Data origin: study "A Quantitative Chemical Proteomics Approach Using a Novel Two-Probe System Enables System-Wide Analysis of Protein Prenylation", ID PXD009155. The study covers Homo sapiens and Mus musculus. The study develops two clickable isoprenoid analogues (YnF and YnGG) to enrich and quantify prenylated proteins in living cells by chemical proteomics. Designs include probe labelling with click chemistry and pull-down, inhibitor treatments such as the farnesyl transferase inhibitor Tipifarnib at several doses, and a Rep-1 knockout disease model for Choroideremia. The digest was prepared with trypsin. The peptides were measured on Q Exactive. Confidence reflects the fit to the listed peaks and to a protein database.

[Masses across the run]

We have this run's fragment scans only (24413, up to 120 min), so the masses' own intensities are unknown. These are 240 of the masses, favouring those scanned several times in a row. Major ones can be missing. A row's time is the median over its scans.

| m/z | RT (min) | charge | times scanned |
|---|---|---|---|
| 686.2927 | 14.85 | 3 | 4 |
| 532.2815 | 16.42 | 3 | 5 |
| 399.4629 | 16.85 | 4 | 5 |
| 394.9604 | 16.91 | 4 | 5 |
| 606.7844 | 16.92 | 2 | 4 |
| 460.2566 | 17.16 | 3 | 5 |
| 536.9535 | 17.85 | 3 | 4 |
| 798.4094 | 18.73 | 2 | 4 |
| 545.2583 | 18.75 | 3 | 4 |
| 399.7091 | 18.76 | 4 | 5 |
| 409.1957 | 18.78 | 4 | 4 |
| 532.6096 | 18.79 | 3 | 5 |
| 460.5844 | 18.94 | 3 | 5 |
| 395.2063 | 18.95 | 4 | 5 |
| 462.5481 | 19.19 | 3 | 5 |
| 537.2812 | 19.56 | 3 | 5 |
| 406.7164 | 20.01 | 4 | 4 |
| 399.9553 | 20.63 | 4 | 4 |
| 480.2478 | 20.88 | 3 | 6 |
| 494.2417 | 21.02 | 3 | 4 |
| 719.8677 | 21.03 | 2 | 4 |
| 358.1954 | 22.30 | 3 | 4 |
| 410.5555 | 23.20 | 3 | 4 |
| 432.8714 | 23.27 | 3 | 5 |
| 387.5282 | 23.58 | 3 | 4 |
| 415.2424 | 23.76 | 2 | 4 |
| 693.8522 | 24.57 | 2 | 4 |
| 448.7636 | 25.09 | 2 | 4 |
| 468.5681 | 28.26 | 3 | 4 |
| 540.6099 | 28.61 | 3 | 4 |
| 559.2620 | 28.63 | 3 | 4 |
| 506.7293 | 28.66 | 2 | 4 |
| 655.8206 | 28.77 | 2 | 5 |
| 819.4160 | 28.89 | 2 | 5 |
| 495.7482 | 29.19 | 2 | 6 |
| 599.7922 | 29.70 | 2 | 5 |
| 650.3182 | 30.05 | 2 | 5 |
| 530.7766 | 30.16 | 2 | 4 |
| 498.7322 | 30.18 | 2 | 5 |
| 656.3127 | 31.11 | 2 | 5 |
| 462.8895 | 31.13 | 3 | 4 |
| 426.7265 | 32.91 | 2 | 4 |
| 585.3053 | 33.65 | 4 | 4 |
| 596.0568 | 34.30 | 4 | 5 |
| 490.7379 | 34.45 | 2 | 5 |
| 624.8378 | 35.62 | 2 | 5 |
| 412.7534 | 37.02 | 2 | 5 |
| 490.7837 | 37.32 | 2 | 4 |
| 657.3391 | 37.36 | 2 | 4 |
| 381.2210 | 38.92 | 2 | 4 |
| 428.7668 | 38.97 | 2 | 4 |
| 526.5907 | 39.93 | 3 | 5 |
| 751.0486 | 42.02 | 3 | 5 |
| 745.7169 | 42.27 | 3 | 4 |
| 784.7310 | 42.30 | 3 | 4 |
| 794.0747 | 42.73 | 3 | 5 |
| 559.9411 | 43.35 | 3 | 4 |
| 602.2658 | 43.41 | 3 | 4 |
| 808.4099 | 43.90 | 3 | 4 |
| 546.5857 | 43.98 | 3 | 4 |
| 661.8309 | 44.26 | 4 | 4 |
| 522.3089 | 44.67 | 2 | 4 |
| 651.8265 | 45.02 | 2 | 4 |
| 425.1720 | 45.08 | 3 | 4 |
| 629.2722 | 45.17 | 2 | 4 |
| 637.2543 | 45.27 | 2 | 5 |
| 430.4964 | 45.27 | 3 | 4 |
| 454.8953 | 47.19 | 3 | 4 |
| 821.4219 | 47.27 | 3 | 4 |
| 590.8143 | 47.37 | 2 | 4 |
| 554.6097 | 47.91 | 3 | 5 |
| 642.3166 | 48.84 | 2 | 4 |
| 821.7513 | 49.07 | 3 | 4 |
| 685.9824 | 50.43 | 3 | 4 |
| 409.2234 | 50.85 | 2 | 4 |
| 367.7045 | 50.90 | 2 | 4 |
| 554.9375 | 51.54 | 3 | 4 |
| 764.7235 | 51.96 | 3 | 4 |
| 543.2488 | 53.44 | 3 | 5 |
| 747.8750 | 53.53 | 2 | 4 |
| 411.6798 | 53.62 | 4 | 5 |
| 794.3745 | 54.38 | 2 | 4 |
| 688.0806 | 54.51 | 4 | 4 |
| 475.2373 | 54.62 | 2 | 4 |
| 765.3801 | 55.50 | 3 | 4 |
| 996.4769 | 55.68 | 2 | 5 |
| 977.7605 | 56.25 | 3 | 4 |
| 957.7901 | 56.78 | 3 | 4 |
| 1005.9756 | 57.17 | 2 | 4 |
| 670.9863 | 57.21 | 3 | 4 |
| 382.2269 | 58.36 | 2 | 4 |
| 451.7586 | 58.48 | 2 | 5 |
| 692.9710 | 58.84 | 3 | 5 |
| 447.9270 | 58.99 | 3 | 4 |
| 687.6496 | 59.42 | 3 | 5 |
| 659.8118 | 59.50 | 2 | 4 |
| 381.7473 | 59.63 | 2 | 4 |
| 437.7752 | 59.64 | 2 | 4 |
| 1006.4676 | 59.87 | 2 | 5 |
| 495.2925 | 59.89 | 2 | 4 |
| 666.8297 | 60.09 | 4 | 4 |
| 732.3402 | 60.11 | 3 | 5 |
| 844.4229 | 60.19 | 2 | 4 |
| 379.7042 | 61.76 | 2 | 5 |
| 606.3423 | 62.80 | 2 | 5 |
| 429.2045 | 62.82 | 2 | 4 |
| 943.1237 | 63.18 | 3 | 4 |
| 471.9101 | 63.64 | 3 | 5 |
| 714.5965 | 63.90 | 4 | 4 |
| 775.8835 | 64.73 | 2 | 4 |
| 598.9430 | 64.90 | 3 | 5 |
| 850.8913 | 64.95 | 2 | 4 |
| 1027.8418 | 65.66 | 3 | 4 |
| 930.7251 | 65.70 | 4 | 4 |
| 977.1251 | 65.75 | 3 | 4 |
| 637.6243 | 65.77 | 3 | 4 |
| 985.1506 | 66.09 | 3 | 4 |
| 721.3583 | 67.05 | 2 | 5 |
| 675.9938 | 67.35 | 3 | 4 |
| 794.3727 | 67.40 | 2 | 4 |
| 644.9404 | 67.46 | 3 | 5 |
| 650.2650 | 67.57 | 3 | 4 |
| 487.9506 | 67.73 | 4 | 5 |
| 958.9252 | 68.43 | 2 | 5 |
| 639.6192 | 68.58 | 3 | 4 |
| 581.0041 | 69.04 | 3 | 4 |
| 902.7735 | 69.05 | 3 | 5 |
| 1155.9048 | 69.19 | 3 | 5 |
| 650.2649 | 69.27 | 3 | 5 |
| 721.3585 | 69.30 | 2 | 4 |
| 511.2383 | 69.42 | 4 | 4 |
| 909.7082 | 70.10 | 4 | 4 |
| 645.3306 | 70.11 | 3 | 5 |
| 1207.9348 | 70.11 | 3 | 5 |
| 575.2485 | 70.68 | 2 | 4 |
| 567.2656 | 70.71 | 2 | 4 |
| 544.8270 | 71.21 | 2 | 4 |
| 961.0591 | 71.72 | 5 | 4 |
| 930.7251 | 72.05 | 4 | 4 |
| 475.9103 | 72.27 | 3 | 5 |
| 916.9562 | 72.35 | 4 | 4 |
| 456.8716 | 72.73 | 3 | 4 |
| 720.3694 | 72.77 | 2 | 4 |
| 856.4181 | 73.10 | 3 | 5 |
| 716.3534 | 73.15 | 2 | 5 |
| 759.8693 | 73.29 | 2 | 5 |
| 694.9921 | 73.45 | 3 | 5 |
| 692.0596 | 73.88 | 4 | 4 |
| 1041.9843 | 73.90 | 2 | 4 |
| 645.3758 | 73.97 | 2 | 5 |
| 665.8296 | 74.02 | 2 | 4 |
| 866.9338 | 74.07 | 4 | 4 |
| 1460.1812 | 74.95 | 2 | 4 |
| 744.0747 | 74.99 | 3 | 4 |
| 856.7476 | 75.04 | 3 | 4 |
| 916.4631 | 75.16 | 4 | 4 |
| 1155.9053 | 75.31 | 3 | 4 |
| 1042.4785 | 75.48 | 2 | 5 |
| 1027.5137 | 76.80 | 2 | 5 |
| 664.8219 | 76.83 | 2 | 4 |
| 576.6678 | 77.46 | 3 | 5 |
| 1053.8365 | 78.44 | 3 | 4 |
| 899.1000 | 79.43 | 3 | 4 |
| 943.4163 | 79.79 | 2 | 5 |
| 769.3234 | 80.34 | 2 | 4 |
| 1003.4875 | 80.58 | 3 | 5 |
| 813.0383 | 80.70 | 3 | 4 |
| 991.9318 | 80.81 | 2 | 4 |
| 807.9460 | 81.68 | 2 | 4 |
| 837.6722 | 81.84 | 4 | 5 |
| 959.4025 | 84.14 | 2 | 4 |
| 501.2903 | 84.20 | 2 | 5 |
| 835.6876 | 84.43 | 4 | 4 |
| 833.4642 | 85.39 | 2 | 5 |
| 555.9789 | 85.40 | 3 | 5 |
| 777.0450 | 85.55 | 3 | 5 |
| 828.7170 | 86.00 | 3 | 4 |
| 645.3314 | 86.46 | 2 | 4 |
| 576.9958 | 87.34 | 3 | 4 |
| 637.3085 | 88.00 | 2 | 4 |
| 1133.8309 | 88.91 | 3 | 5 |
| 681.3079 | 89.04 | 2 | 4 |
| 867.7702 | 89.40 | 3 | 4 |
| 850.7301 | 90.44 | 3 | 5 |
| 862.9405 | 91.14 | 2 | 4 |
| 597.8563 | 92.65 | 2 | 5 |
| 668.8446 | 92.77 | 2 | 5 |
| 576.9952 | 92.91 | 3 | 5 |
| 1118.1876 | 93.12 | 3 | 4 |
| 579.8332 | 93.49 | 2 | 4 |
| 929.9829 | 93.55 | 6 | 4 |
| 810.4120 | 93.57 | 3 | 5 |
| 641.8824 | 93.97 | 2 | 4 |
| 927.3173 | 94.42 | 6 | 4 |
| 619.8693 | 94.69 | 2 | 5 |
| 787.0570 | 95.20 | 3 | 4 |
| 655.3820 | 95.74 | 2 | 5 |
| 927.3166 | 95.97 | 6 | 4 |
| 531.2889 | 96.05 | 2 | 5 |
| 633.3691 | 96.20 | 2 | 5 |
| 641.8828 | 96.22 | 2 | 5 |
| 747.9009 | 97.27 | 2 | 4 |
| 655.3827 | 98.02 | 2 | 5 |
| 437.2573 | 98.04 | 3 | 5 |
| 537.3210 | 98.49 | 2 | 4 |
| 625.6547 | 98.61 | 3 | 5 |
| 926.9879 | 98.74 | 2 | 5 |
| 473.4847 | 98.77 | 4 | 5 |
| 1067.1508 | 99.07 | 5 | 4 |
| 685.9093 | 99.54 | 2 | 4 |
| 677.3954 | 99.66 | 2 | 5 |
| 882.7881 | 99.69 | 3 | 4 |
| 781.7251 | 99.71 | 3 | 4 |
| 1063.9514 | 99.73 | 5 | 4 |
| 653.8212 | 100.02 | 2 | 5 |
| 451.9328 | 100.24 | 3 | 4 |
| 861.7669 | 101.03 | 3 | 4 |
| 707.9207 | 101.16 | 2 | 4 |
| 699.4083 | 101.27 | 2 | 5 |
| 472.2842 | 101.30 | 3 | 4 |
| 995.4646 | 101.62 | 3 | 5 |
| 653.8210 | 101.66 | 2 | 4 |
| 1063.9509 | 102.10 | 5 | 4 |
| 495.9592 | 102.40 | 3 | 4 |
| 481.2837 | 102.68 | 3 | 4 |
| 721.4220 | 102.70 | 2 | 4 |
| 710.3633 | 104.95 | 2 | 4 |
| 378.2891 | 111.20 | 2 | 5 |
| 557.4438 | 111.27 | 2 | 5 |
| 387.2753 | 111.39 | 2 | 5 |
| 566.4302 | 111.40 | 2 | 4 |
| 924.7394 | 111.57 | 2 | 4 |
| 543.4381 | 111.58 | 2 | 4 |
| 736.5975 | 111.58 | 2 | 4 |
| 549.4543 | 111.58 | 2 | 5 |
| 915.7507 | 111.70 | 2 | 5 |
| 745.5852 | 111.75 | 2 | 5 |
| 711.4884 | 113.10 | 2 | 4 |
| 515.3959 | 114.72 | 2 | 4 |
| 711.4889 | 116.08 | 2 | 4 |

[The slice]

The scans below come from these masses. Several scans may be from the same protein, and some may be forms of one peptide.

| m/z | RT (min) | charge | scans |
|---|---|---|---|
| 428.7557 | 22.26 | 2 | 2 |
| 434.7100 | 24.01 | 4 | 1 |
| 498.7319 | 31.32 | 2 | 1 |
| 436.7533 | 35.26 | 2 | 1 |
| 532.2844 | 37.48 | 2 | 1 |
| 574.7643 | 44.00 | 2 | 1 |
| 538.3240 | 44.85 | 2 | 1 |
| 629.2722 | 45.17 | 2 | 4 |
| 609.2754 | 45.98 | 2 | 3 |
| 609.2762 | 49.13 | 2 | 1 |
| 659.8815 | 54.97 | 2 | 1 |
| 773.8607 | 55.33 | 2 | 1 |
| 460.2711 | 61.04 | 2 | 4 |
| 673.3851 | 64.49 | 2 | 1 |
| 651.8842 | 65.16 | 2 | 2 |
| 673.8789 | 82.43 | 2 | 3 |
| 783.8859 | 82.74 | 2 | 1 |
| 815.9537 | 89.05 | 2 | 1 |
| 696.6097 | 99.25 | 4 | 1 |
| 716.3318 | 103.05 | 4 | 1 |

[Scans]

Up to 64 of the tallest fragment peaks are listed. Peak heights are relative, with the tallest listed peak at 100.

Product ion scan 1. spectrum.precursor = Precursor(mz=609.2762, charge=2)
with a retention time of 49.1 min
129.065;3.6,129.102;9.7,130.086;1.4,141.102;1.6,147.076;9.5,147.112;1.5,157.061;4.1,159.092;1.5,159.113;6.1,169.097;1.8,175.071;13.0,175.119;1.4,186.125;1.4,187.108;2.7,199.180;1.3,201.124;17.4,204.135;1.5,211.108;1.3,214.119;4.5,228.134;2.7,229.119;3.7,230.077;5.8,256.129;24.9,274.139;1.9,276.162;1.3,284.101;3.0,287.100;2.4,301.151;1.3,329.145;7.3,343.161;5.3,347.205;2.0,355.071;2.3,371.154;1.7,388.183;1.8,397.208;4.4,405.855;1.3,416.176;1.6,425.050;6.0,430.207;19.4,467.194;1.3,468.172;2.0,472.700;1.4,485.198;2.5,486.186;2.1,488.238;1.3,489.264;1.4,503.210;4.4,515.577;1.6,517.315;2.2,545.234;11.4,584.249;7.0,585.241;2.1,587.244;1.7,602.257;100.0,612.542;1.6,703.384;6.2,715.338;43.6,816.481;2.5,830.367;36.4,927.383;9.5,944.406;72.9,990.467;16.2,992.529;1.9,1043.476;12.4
Top candidate: SSVNDIGDD[-18.0106]WK (0.85)
Source protein: Avidin (AVD, P02701, Gallus gallus), a common contaminant
Ion assignments: 147.112 [y(1)], 430.207 [y(3)], 545.234 [y(4)], 602.257 [y(5)], 715.338 [y(6)], 830.367 [y(7)], 944.406 [y(8)], 1043.476 [y(9)], 175.071 [b(2)], 274.139 [b(3)], 388.183 [b(4)], 503.210 [b(5)], 129.102 [y(1)-H2O], 130.086 [y(1)-NH3], 584.249 [y(5)-H2O], 927.383 [y(8)-NH3], 157.061 [b(2)-H2O], 256.129 [b(3)-H2O], 371.154 [b(4)-NH3], 485.198 [b(5)-H2O], 486.186 [b(5)-NH3], 147.076 [a(2)], 159.113 [internal SV-CO], 169.097 [internal SV-H2O], 186.125 [internal VN-CO], 187.108 [internal SV], 201.124 [internal DI-CO], 214.119 [internal VN], 229.119 [internal DI], 230.077 [internal ND], 284.101 [internal D[-18.0106]W], 301.151 [internal SVN], 329.145 [internal VND], 343.161 [internal NDI], 416.176 [internal SVND], 159.092 [immonium W]

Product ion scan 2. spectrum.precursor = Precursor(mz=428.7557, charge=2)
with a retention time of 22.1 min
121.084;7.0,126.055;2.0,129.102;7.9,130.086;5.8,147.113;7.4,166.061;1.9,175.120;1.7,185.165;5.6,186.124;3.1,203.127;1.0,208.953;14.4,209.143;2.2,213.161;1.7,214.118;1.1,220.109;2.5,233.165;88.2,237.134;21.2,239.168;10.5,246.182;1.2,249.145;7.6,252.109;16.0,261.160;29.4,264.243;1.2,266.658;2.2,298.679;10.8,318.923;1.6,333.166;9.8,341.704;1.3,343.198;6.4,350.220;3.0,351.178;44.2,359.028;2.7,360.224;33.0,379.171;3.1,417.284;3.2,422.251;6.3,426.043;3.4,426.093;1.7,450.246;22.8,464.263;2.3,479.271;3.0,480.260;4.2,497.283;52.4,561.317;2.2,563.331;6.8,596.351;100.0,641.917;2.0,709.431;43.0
Top candidate: FLVHNVK (0.99)
Source protein: Large ribosomal subunit protein eL32 (RPL32, P62910)
Ion assignments: 147.113 [y(1)], 246.182 [y(2)], 596.351 [y(5)], 298.679 [y(5)++], 709.431 [y(6)], 261.160 [b(2)], 360.224 [b(3)], 497.283 [b(4)], 249.145 [b(4)++], 129.102 [y(1)-H2O], 130.086 [y(1)-NH3], 343.198 [y(3)-NH3], 480.260 [y(4)-NH3], 479.271 [b(4)-H2O], 233.165 [a(2)], 185.165 [internal LV-CO], 186.124 [internal NV-CO], 213.161 [internal LV], 214.118 [internal NV], 237.134 [internal VH], 252.109 [internal HN], 350.220 [internal LVH], 351.178 [internal VHN], 450.246 [internal VHNV], 464.263 [internal LVHN]

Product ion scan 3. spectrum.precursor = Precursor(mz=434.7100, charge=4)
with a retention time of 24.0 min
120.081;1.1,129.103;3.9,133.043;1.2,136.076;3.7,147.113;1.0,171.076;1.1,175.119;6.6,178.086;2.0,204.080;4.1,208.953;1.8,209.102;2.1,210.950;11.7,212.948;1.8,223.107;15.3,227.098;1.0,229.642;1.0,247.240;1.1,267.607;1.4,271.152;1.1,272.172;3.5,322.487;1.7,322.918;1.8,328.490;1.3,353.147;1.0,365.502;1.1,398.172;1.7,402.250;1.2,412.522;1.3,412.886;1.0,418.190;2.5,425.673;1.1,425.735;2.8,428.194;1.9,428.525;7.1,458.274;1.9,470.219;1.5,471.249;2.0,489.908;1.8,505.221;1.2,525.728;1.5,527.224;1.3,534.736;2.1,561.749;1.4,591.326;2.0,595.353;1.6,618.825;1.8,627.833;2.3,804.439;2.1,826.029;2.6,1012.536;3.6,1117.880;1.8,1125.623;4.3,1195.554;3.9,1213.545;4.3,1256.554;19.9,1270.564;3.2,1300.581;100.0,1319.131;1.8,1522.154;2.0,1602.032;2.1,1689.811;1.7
Top candidate: SYC[+57.0215]AEIAHNVSSKNR (0.99)
Source protein: Large ribosomal subunit protein eL32 (RPL32, P62910)
Ion assignments: 175.119 [y(1)], 591.326 [y(5)], 804.439 [y(7)], 471.249 [y(8)++], 1012.536 [y(9)], 1125.623 [y(10)], 627.833 [y(11)++], 271.152 [y(2)-H2O], 618.825 [y(11)-H2O++], 223.107 [a(2)], 133.043 [immonium C(cam)], 136.076 [immonium Y]

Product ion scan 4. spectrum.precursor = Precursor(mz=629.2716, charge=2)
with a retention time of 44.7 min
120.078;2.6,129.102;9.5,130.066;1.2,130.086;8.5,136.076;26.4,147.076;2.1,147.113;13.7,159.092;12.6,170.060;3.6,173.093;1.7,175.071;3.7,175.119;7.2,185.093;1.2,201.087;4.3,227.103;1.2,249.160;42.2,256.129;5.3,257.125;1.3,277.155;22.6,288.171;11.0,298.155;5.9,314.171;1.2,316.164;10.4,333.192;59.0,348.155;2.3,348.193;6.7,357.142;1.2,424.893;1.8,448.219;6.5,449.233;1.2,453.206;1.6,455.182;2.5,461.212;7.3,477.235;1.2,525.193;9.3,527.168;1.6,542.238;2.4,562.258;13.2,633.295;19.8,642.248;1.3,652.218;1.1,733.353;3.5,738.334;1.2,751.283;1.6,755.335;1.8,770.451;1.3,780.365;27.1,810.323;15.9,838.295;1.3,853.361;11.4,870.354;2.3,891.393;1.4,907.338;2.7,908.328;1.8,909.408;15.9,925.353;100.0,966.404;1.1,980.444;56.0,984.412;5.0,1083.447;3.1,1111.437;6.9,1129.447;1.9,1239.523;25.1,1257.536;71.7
Compared with scan 1, the neutral mass is about 39.99 Da heavier. The peaks in common include that scan's b(2) and y(1). Moved by the same mass: scan 1's y(5) to 642.248, y(6) to 755.335, y(7) to 870.354, y(8) to 984.412.
Top candidate: SSVNDIGDDWK + a sodium ion in place of a proton (+21.982 Da) (site open) (0.90)
Source protein: Avidin (AVD, P02701, Gallus gallus), a common contaminant
Ion assignments: 147.113 [y(1)], 333.192 [y(2)], 448.219 [y(3)], 642.248 [y(5)], 755.335 [y(6)], 870.354 [y(7)], 984.412 [y(8)], 542.238 [y(9)++], 175.071 [b(2)], 810.323 [b(8)], 925.353 [b(9)], 1111.437 [b(10)], 129.102 [y(1)-H2O], 130.086 [y(1)-NH3], 316.164 [y(2)-NH3], 966.404 [y(8)-H2O], 256.129 [b(3)-H2O], 907.338 [b(9)-H2O], 908.328 [b(9)-NH3], 147.076 [a(2)], 1257.536 [parent], 159.092 [immonium W]

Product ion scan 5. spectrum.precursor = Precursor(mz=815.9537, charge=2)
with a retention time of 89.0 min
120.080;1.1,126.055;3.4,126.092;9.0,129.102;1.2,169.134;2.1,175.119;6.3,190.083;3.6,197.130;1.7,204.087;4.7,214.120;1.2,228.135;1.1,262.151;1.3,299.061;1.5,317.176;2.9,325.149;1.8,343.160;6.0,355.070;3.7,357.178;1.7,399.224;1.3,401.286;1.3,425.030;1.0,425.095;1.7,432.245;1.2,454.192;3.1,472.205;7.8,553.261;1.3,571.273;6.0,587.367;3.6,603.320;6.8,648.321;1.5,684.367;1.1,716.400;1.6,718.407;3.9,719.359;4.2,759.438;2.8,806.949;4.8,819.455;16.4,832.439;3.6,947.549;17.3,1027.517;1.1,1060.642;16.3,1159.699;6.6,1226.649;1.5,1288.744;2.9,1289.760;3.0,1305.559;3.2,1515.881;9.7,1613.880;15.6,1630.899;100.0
Top candidate: NGK[+43.0058]EVLKTMWLLR (0.80); alternatively [+43.0058]-NGKEVLKTMWLLR (0.05)
Source protein: Avidin (AVD, P02701, Gallus gallus), a common contaminant
Ion assignments (best match): 175.119 [y(1)], 401.286 [y(3)], 587.367 [y(4)], 718.407 [y(5)], 819.455 [y(6)], 947.549 [y(7)], 1060.642 [y(8)], 1159.699 [y(9)], 1288.744 [y(10)], 684.367 [b(6)], 1027.517 [b(9)-NH3], 806.949 [parent-H2O++]

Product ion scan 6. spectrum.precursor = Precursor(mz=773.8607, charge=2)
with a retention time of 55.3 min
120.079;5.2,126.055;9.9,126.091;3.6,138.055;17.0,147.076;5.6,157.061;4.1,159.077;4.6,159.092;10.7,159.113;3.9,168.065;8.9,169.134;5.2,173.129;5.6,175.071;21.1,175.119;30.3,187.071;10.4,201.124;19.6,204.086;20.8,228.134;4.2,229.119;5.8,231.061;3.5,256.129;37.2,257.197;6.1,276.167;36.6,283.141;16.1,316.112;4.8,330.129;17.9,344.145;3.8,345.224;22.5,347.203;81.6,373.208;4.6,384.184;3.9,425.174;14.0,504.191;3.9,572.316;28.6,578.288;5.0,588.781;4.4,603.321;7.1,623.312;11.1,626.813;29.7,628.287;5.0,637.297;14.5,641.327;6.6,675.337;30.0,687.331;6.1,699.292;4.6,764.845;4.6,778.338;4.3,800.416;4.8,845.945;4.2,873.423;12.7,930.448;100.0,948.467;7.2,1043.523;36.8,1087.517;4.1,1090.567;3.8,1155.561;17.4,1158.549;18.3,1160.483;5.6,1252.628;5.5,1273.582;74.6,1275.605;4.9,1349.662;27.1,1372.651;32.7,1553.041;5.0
Against scan 1, the neutral mass is about 329.17 Da heavier. The peaks in common include scan 1's b(2). Moved by the same mass: that scan's y(8) to 1273.582 (y(11) here), y(9) to 1372.651 (y(12) here).
Top candidate: SSVN[-17.0265]DIGDDWKATR (0.55)
Source protein: Avidin (AVD, P02701, Gallus gallus), a common contaminant, if the peptide is right
Ion assignments: 175.119 [y(1)], 276.167 [y(2)], 347.203 [y(3)], 588.781 [y(10)++], 1273.582 [y(11)], 637.297 [y(11)++], 1372.651 [y(12)], 175.071 [b(2)], 873.423 [y(7)-H2O], 930.448 [y(8)-H2O], 1043.523 [y(9)-H2O], 1158.549 [y(10)-H2O], 628.287 [y(11)-H2O++], 157.061 [b(2)-H2O], 256.129 [b(3)-H2O], 147.076 [a(2)], 201.124 [internal DI-CO], 229.119 [internal DI], 231.061 [internal DD], 159.092 [immonium W]

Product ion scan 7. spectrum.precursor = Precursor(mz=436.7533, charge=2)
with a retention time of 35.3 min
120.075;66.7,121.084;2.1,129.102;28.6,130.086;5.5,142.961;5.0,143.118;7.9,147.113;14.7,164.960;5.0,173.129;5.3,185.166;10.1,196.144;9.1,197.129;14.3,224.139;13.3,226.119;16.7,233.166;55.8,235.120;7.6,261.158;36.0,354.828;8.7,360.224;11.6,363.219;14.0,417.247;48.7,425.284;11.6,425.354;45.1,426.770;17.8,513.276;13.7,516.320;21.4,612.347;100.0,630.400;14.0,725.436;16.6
Compared with scan 2, the neutral mass is about 16.00 Da heavier. Shared peaks include scan 2's b(2), b(3) and y(1). Shifted by that mass: scan 2's b(4) to 513.276, y(5) to 612.347, y(6) to 725.436.
Top candidate: FLVH[+15.9949]NVK (0.75)
Source protein: Large ribosomal subunit protein eL32 (RPL32, P62910), if the peptide is right
Ion assignments: 147.113 [y(1)], 612.347 [y(5)], 725.436 [y(6)], 363.219 [y(6)++], 261.158 [b(2)], 360.224 [b(3)], 513.276 [b(4)], 129.102 [y(1)-H2O], 130.086 [y(1)-NH3], 233.166 [a(2)]

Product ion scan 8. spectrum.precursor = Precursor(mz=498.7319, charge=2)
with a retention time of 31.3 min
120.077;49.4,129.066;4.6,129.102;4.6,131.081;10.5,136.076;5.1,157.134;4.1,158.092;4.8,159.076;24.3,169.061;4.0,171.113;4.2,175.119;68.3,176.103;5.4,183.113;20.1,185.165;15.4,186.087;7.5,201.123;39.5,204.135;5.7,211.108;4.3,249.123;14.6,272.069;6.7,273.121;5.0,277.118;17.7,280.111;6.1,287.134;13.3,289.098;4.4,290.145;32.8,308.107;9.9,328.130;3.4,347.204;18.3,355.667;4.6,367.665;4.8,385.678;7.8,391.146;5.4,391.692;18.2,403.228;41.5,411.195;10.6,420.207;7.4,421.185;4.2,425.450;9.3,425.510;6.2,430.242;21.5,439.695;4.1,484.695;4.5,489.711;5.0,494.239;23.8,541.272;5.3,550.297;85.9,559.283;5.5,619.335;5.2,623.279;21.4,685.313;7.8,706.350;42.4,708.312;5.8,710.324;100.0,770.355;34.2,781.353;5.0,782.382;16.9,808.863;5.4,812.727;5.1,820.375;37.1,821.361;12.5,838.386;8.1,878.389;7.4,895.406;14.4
Top candidate: TGQC[+57.0215]FIDR (0.99)
Source protein: Avidin (AVD, P02701, Gallus gallus), a common contaminant
Ion assignments: 175.119 [y(1)], 290.145 [y(2)], 403.228 [y(3)], 550.297 [y(4)], 710.324 [y(5)], 355.667 [y(5)++], 838.386 [y(6)], 895.406 [y(7)], 159.076 [b(2)], 287.134 [b(3)], 158.092 [y(1)-NH3], 273.121 [y(2)-NH3], 820.375 [y(6)-H2O], 821.361 [y(6)-NH3], 439.695 [y(7)-NH3++], 131.081 [a(2)], 186.087 [internal GQ], 280.111 [internal C[+57.0215]F-CO], 289.098 [internal QC[+57.0215]], 308.107 [internal C[+57.0215]F]

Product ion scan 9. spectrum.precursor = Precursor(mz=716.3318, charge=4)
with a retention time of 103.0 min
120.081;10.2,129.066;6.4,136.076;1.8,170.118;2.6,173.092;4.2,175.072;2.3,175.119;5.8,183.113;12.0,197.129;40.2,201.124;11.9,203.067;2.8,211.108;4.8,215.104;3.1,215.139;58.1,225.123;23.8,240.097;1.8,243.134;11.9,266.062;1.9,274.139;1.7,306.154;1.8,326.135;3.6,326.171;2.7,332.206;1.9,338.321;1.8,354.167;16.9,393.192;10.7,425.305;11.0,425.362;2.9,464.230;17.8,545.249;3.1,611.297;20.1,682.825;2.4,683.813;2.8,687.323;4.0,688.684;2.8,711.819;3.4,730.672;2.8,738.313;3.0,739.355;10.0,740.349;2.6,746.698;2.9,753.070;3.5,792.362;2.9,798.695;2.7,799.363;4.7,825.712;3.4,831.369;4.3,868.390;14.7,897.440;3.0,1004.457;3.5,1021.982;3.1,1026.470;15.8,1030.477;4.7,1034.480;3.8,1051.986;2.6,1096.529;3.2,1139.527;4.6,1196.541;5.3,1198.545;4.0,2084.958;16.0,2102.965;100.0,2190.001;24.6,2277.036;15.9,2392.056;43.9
Top candidate: EIEVDSSPSVLEILDTAGTEQFASMR, carrying a calcium ion in place of two protons (+37.947 Da) at an undetermined site (0.90)
Source protein: Ras-related protein Rap-2b (RAP2B, P61225) (or a close relative)
Ion assignments: 175.119 [y(1)], 306.154 [y(2)], 393.192 [y(3)], 464.230 [y(4)], 611.297 [y(5)], 739.355 [y(6)], 868.390 [y(7)], 1026.470 [y(9)], 1198.545 [y(11)], 2102.965 [y(19)], 1051.986 [y(19)++], 2190.001 [y(20)], 2277.036 [y(21)], 2392.056 [y(22)], 1196.541 [y(22)++], 243.134 [b(2)], 2084.958 [y(19)-H2O], 225.123 [b(2)-H2O], 354.167 [b(3)-H2O], 215.139 [a(2)], 711.819 [parent-H2O++++], 129.066 [internal AG], 173.092 [internal TA], 175.072 [internal SS], 203.067 [internal DS], 215.104 [internal VD], 120.081 [immonium F]

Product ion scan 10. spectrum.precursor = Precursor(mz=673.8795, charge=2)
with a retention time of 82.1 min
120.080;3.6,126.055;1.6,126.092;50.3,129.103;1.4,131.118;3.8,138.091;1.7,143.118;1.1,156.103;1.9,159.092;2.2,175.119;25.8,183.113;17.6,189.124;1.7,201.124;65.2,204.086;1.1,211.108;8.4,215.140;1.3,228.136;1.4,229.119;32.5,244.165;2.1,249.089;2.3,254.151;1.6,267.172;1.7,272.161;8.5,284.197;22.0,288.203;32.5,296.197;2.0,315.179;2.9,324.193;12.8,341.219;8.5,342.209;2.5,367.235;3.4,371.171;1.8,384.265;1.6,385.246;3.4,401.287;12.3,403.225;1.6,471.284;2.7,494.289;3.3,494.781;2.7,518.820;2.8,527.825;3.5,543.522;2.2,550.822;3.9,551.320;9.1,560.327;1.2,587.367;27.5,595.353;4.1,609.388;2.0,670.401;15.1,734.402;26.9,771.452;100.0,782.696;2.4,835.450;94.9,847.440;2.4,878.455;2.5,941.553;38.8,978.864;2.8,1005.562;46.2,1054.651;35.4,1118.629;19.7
Top candidate: EVLK[+58.0055]TMWLLR (0.70)
Source protein: Avidin (AVD, P02701, Gallus gallus), a common contaminant, if the peptide is right
Ion assignments: 175.119 [y(1)], 288.203 [y(2)], 401.287 [y(3)], 587.367 [y(4)], 1005.562 [y(7)], 229.119 [b(2)], 315.179 [b(5)++], 384.265 [y(3)-NH3], 550.822 [y(8)-H2O++], 211.108 [b(2)-H2O], 324.193 [b(3)-H2O], 201.124 [a(2)], 159.092 [immonium W]

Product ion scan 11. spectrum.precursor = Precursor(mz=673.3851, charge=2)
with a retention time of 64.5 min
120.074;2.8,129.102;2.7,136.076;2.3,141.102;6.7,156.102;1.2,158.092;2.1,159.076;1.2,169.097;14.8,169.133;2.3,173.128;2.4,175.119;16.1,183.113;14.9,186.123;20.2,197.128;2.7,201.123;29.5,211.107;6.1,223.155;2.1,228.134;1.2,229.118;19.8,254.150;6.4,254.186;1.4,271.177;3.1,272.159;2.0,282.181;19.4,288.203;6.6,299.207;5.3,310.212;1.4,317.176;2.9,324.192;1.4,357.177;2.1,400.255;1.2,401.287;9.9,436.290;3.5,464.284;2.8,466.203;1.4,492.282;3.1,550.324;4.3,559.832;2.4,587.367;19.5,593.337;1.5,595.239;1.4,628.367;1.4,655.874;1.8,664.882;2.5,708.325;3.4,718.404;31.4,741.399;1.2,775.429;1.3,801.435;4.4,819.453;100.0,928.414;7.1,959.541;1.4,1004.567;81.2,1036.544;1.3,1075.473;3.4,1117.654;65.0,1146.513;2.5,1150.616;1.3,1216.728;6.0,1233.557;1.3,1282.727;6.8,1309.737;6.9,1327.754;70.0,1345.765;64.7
Top candidate: EVLK[+57.0215]TMWLLR (0.90)
Source protein: Avidin (AVD, P02701, Gallus gallus), a common contaminant
Ion assignments: 175.119 [y(1)], 288.203 [y(2)], 401.287 [y(3)], 587.367 [y(4)], 718.404 [y(5)], 819.453 [y(6)], 1004.567 [y(7)], 1117.654 [y(8)], 1216.728 [y(9)], 229.118 [b(2)], 628.367 [b(5)], 158.092 [y(1)-NH3], 271.177 [y(2)-NH3], 550.324 [y(8)-H2O++], 211.107 [b(2)-H2O], 324.192 [b(3)-H2O], 741.399 [b(6)-H2O], 201.123 [a(2)], 1345.765 [parent], 299.207 [internal LK[+57.0215]], 400.255 [internal LK[+57.0215]T]

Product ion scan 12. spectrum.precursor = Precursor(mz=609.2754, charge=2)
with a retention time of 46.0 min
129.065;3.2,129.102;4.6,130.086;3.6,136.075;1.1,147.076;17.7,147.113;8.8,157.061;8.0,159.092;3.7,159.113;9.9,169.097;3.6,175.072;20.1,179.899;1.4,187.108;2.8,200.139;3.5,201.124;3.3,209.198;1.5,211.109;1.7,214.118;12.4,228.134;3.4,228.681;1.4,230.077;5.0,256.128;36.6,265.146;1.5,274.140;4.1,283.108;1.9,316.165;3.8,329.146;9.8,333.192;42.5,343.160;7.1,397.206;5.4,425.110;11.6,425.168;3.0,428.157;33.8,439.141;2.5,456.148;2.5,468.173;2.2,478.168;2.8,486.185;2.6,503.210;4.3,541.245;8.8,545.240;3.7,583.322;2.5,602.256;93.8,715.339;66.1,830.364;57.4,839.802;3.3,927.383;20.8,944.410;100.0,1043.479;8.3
Top candidate: SSVNDIGD[-18.0106]DWK (0.45); alternatively SSVNDIGDD[-18.0106]WK (0.45)
Source protein: Avidin (AVD, P02701, Gallus gallus), a common contaminant
Ion assignments (best match): 147.113 [y(1)], 333.192 [y(2)], 545.240 [y(4)], 602.256 [y(5)], 715.339 [y(6)], 830.364 [y(7)], 944.410 [y(8)], 1043.479 [y(9)], 175.072 [b(2)], 274.140 [b(3)], 503.210 [b(5)], 129.102 [y(1)-H2O], 130.086 [y(1)-NH3], 316.165 [y(2)-NH3], 927.383 [y(8)-NH3], 157.061 [b(2)-H2O], 256.128 [b(3)-H2O], 486.185 [b(5)-NH3], 147.076 [a(2)], 159.113 [internal SV-CO], 169.097 [internal SV-H2O], 187.108 [internal SV], 214.118 [internal VN], 230.077 [internal ND], 329.146 [internal VND], 343.160 [internal NDI], 456.148 [internal GD[-18.0106]DW], 159.092 [immonium W]

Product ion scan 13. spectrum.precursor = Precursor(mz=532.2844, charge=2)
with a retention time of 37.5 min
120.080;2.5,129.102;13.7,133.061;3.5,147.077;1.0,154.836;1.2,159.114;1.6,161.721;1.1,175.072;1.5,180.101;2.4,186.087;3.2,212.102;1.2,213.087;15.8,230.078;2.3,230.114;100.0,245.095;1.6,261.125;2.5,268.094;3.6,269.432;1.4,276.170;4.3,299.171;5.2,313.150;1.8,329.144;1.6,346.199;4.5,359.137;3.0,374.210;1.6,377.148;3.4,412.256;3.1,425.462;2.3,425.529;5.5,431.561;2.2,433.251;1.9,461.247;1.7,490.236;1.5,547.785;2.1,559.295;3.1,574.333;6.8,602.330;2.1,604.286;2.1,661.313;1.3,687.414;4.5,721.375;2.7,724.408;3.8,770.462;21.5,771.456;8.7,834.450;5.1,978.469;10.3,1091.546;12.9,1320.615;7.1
Top candidate: FKGQILM[+15.9949]PN (0.99)
Source protein: Large ribosomal subunit protein eL32 (RPL32, P62910) (or a close relative)
Ion assignments: 133.061 [y(1)], 230.114 [y(2)], 377.148 [y(3)], 490.236 [y(4)], 276.170 [b(2)], 461.247 [b(4)], 574.333 [b(5)], 687.414 [b(6)], 834.450 [b(7)], 212.102 [y(2)-H2O], 213.087 [y(2)-NH3], 313.150 [y(3)-CH4SO], 359.137 [y(3)-H2O], 186.087 [internal GQ], 245.095 [internal M[+15.9949]P], 261.125 [internal LM[+15.9949]], 299.171 [internal GQI], 374.210 [internal ILM[+15.9949]], 412.256 [internal GQIL], 120.080 [immonium F]

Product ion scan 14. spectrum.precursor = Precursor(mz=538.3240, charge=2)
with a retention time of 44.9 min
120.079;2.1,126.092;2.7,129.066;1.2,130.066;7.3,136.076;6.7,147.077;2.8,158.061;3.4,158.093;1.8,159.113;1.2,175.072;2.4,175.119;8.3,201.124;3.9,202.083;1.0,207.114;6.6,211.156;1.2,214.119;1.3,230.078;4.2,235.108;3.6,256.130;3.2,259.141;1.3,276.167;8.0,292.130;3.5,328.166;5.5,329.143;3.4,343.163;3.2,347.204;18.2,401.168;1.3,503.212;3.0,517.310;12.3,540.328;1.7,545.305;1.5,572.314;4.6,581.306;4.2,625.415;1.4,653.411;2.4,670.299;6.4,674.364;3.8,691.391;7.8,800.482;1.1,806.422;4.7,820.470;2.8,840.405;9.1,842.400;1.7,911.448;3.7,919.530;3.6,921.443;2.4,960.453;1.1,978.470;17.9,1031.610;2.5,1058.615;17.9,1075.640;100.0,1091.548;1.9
Top candidate: RVGINIFTR (0.90)
Source protein: Avidin (AVD, P02701, Gallus gallus), a common contaminant
Ion assignments: 175.119 [y(1)], 276.167 [y(2)], 820.470 [y(7)], 919.530 [y(8)], 540.328 [b(5)], 653.411 [b(6)], 800.482 [b(7)], 158.093 [y(1)-NH3], 259.141 [y(2)-NH3], 625.415 [a(6)], 1075.640 [parent]

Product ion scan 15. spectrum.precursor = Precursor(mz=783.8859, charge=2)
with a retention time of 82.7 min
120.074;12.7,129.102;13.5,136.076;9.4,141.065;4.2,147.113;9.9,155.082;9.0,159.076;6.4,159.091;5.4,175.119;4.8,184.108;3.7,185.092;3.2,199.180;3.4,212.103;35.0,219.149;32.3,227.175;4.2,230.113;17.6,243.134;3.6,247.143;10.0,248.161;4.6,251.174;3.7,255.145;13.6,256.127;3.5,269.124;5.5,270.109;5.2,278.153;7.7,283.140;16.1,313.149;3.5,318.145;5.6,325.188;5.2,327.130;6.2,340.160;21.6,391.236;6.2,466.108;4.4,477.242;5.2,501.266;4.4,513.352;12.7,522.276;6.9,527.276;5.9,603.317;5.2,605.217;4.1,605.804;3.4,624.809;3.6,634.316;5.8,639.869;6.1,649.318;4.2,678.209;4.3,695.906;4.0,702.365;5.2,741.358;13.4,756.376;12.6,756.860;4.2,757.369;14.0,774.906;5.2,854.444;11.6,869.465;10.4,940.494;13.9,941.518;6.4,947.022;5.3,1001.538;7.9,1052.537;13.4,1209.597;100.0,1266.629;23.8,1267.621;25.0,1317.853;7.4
Top candidate: AGTAGPGDALYAMLMK (0.99)
Source protein: Tumor necrosis factor receptor superfamily member 10A (TNFRSF10A, O00220)
Ion assignments: 147.113 [y(1)], 278.153 [y(2)], 391.236 [y(3)], 522.276 [y(4)], 756.376 [y(6)], 869.465 [y(7)], 940.494 [y(8)], 1209.597 [y(11)], 1266.629 [y(12)], 230.113 [b(3)], 129.102 [y(1)-H2O], 624.809 [y(12)-H2O++], 212.103 [b(3)-H2O], 283.140 [b(4)-H2O], 340.160 [b(5)-H2O], 141.065 [internal GT-H2O], 155.082 [internal GP], 159.076 [internal GT], 270.109 [internal PGD], 327.130 [internal GPGD], 136.076 [immonium Y], 1267.621 [y(12) M+1]

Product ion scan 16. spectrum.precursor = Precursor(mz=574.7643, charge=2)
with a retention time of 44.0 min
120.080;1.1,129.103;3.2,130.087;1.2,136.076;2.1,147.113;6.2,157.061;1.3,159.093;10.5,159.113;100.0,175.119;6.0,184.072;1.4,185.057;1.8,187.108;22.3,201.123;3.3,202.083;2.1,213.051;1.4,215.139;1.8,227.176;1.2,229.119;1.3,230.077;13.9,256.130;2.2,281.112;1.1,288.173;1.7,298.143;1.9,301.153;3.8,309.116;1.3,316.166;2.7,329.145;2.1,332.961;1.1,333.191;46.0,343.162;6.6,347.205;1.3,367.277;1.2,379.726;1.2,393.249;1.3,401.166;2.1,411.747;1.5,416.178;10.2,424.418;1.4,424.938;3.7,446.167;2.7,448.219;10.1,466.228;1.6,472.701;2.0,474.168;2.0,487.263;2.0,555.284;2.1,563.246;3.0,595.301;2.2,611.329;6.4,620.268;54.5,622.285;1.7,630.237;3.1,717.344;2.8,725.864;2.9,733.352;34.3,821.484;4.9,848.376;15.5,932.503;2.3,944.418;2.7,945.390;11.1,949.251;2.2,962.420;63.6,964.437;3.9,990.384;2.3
Relative to scan 4, the neutral mass is about 109.01 Da lighter. Shared peaks include scan 4's y(1), y(2) and y(3).
Top candidate: SVNDIGDDWK (0.99)
Source protein: Avidin (AVD, P02701, Gallus gallus), a common contaminant
Ion assignments: 147.113 [y(1)], 333.191 [y(2)], 448.219 [y(3)], 563.246 [y(4)], 620.268 [y(5)], 733.352 [y(6)], 848.376 [y(7)], 962.420 [y(8)], 187.108 [b(2)], 301.153 [b(3)], 416.178 [b(4)], 129.103 [y(1)-H2O], 130.087 [y(1)-NH3], 316.166 [y(2)-NH3], 944.418 [y(8)-H2O], 945.390 [y(8)-NH3], 159.113 [a(2)], 201.123 [internal DI-CO], 202.083 [internal ND-CO], 229.119 [internal DI], 230.077 [internal ND], 329.145 [internal VND], 343.162 [internal NDI], 401.166 [internal DIGD], 159.093 [immonium W]

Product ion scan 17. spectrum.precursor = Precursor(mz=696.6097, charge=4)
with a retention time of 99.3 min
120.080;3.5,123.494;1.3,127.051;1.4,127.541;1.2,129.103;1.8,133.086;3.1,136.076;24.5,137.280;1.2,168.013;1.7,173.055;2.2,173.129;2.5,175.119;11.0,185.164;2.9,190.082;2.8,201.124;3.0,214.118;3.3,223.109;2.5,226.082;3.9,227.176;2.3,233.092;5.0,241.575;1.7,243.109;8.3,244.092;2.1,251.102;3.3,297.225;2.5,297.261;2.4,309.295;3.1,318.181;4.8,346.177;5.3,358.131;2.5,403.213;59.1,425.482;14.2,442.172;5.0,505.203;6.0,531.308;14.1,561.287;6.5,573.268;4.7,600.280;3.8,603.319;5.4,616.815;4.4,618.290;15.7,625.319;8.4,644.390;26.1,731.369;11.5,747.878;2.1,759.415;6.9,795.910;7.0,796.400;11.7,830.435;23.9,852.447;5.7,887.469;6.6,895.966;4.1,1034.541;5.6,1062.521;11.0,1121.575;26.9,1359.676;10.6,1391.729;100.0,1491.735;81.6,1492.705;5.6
Top candidate: N[+0.9840]GQGFILVYSLVNQQSFQDIKPMR (0.98)
Source protein: Ras-related protein Rap-2b (RAP2B, P61225) (or a close relative)
Ion assignments: 175.119 [y(1)], 403.213 [y(3)], 531.308 [y(4)], 644.390 [y(5)], 759.415 [y(6)], 887.469 [y(7)], 1034.541 [y(8)], 1121.575 [y(9)], 561.287 [y(9)++], 625.319 [y(10)++], 1491.735 [y(12)], 795.910 [y(13)++], 852.447 [y(14)++], 895.966 [y(15)++], 173.055 [b(2)], 358.131 [b(4)], 505.203 [b(5)], 618.290 [b(6)], 731.369 [b(7)], 830.435 [b(8)], 616.815 [y(10)-NH3++], 1359.676 [y(11)-H2O], 600.280 [b(6)-H2O], 1062.521 [b(10)-H2O], 173.129 [internal SL-CO], 201.124 [internal SL], 214.118 [internal VN], 223.109 [internal YS-CO], 227.176 [internal IL], 233.092 [internal YS-H2O], 243.109 [internal NQ], 244.092 [internal QD], 251.102 [internal YS], 318.181 [internal GFI], 120.080 [immonium F], 136.076 [immonium Y]

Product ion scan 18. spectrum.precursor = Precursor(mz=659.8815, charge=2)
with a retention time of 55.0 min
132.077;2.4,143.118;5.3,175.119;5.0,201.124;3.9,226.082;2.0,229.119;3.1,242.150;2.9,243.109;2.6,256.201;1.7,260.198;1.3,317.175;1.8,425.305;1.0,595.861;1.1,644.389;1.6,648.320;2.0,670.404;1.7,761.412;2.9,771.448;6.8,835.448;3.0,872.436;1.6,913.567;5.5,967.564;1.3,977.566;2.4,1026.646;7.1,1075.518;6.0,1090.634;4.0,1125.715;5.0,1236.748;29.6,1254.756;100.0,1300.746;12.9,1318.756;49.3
Top candidate: EVLK[+14.0157]TM[+15.9949]WLLR (0.35)
Source protein: Avidin (AVD, P02701, Gallus gallus), a common contaminant, if the peptide is right
Ion assignments: 175.119 [y(1)], 835.448 [y(6)], 977.566 [y(7)], 1090.634 [y(8)], 229.119 [b(2)], 670.404 [y(5)-CH4SO], 771.448 [y(6)-CH4SO], 913.567 [y(7)-CH4SO], 1026.646 [y(8)-CH4SO], 1125.715 [y(9)-CH4SO], 967.564 [b(8)-CH4SO], 201.124 [a(2)], 1318.756 [parent]

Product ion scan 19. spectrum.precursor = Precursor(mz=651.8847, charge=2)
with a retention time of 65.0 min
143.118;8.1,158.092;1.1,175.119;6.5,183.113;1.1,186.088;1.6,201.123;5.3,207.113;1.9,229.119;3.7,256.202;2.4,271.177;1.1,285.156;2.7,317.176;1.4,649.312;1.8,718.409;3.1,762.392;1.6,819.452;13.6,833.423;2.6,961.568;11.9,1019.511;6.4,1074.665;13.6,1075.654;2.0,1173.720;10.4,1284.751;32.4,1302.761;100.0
Compared with scan 11, this peptide measures about 43.00 Da lighter. The peaks in common include that scan's b(2), y(1), y(5) and y(6). Shifted by that mass: scan 11's y(7) to 961.568, y(9) to 1173.720.
Top candidate: EVLK[+14.0157]TMWLLR (0.90)
Source protein: Avidin (AVD, P02701, Gallus gallus), a common contaminant
Ion assignments: 175.119 [y(1)], 718.409 [y(5)], 819.452 [y(6)], 961.568 [y(7)], 1173.720 [y(9)], 229.119 [b(2)], 158.092 [y(1)-NH3], 271.177 [y(2)-NH3], 201.123 [a(2)], 1302.761 [parent]

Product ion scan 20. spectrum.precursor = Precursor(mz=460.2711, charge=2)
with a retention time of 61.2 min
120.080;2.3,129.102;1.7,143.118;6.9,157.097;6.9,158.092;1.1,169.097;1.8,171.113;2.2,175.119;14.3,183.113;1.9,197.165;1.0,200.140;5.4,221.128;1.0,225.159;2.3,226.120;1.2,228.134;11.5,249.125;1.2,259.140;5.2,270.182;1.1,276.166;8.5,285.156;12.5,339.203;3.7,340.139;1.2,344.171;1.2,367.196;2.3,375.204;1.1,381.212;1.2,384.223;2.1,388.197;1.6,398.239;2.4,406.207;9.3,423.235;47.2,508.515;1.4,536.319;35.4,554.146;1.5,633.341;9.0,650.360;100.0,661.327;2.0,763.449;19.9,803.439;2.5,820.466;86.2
Relative to scan 14, this peptide measures about 156.11 Da lighter. Recurring here: that scan's y(1), y(2) and y(7). Moved by the same mass: scan 14's b(5) to 384.223 (b(4) here).
Top candidate: VGINIFTR (0.99)
Source protein: Avidin (AVD, P02701, Gallus gallus), a common contaminant
Ion assignments: 175.119 [y(1)], 276.166 [y(2)], 423.235 [y(3)], 536.319 [y(4)], 650.360 [y(5)], 763.449 [y(6)], 820.466 [y(7)], 157.097 [b(2)], 270.182 [b(3)], 384.223 [b(4)], 158.092 [y(1)-NH3], 259.140 [y(2)-NH3], 406.207 [y(3)-NH3], 633.341 [y(5)-NH3], 803.439 [y(7)-NH3], 367.196 [b(4)-NH3], 129.102 [a(2)], 143.118 [internal GI-CO], 171.113 [internal GI], 200.140 [internal IN-CO], 221.128 [internal FT-CO], 228.134 [internal IN], 249.125 [internal FT], 285.156 [internal GIN], 375.204 [internal NIF], 398.239 [internal GINI], 120.080 [immonium F]

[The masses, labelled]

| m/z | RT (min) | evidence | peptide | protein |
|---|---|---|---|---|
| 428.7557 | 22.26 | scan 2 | FLVHNVK | RPL32 |
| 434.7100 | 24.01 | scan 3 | SYC[+57.0215]AEIAHNVSSKNR | RPL32 |
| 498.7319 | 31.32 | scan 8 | TGQC[+57.0215]FIDR | AVD of Gallus gallus, a contaminant |
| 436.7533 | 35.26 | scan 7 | FLVH[+15.9949]NVK (uncertain) | RPL32, if the peptide is right |
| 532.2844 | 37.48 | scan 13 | FKGQILM[+15.9949]PN | RPL32 (or a close relative) |
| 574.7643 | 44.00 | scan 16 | SVNDIGDDWK | AVD of Gallus gallus, a contaminant |
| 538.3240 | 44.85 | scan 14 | RVGINIFTR | AVD of Gallus gallus, a contaminant |
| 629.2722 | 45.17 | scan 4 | SSVNDIGDDWK plus a sodium ion in place of a proton (+21.982 Da), site not determined | AVD of Gallus gallus, a contaminant |
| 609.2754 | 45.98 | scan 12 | SSVNDIGD[-18.0106]DWK (site uncertain) | AVD of Gallus gallus, a contaminant |
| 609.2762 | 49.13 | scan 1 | SSVNDIGDD[-18.0106]WK | AVD of Gallus gallus, a contaminant |
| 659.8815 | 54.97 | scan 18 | EVLK[+14.0157]TM[+15.9949]WLLR (only a guess) | AVD of Gallus gallus, a contaminant, if the peptide is right |
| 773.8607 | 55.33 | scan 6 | SSVN[-17.0265]DIGDDWKATR (uncertain) | AVD of Gallus gallus, a contaminant, if the peptide is right |
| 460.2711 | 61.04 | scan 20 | VGINIFTR | AVD of Gallus gallus, a contaminant |
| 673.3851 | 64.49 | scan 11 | EVLK[+57.0215]TMWLLR | AVD of Gallus gallus, a contaminant |
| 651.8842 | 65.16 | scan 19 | EVLK[+14.0157]TMWLLR | AVD of Gallus gallus, a contaminant |
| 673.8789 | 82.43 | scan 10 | EVLK[+58.0055]TMWLLR (uncertain) | AVD of Gallus gallus, a contaminant, if the peptide is right |
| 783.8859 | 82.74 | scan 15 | AGTAGPGDALYAMLMK | TNFRSF10A |
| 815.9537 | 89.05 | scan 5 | NGK[+43.0058]EVLKTMWLLR (site uncertain) | AVD of Gallus gallus, a contaminant |
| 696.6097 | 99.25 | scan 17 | N[+0.9840]GQGFILVYSLVNQQSFQDIKPMR | RAP2B (or a close relative) |
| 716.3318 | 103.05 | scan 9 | EIEVDSSPSVLEILDTAGTEQFASMR with a calcium ion in place of two protons (+37.947 Da); the site is not settled | RAP2B (or a close relative) |

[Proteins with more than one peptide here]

- Scans 1, 4, 5, 8, 11, 12, 14, 16, 19 and 20: 7 peptides of Avidin (AVD, P02701, Gallus gallus), a common contaminant. These scans cover residues 104-135 and 138-146 of its 152 residues. Scans 6, 10 and 18 may belong here too.
- Scans 2, 3 and 13: 3 peptides of Large ribosomal subunit protein eL32 (RPL32, P62910). These scans cover residues 49-57, 77-83 and 94-108 of its 135 residues. 1 of the peptides could also come from a close relative. Scan 7 may belong here too.
- Scans 9 and 17: 2 peptides of Ras-related protein Rap-2b (RAP2B, P61225). These scans cover residues 43-68 and 74-97 of its 183 residues. Each could also come from a close relative.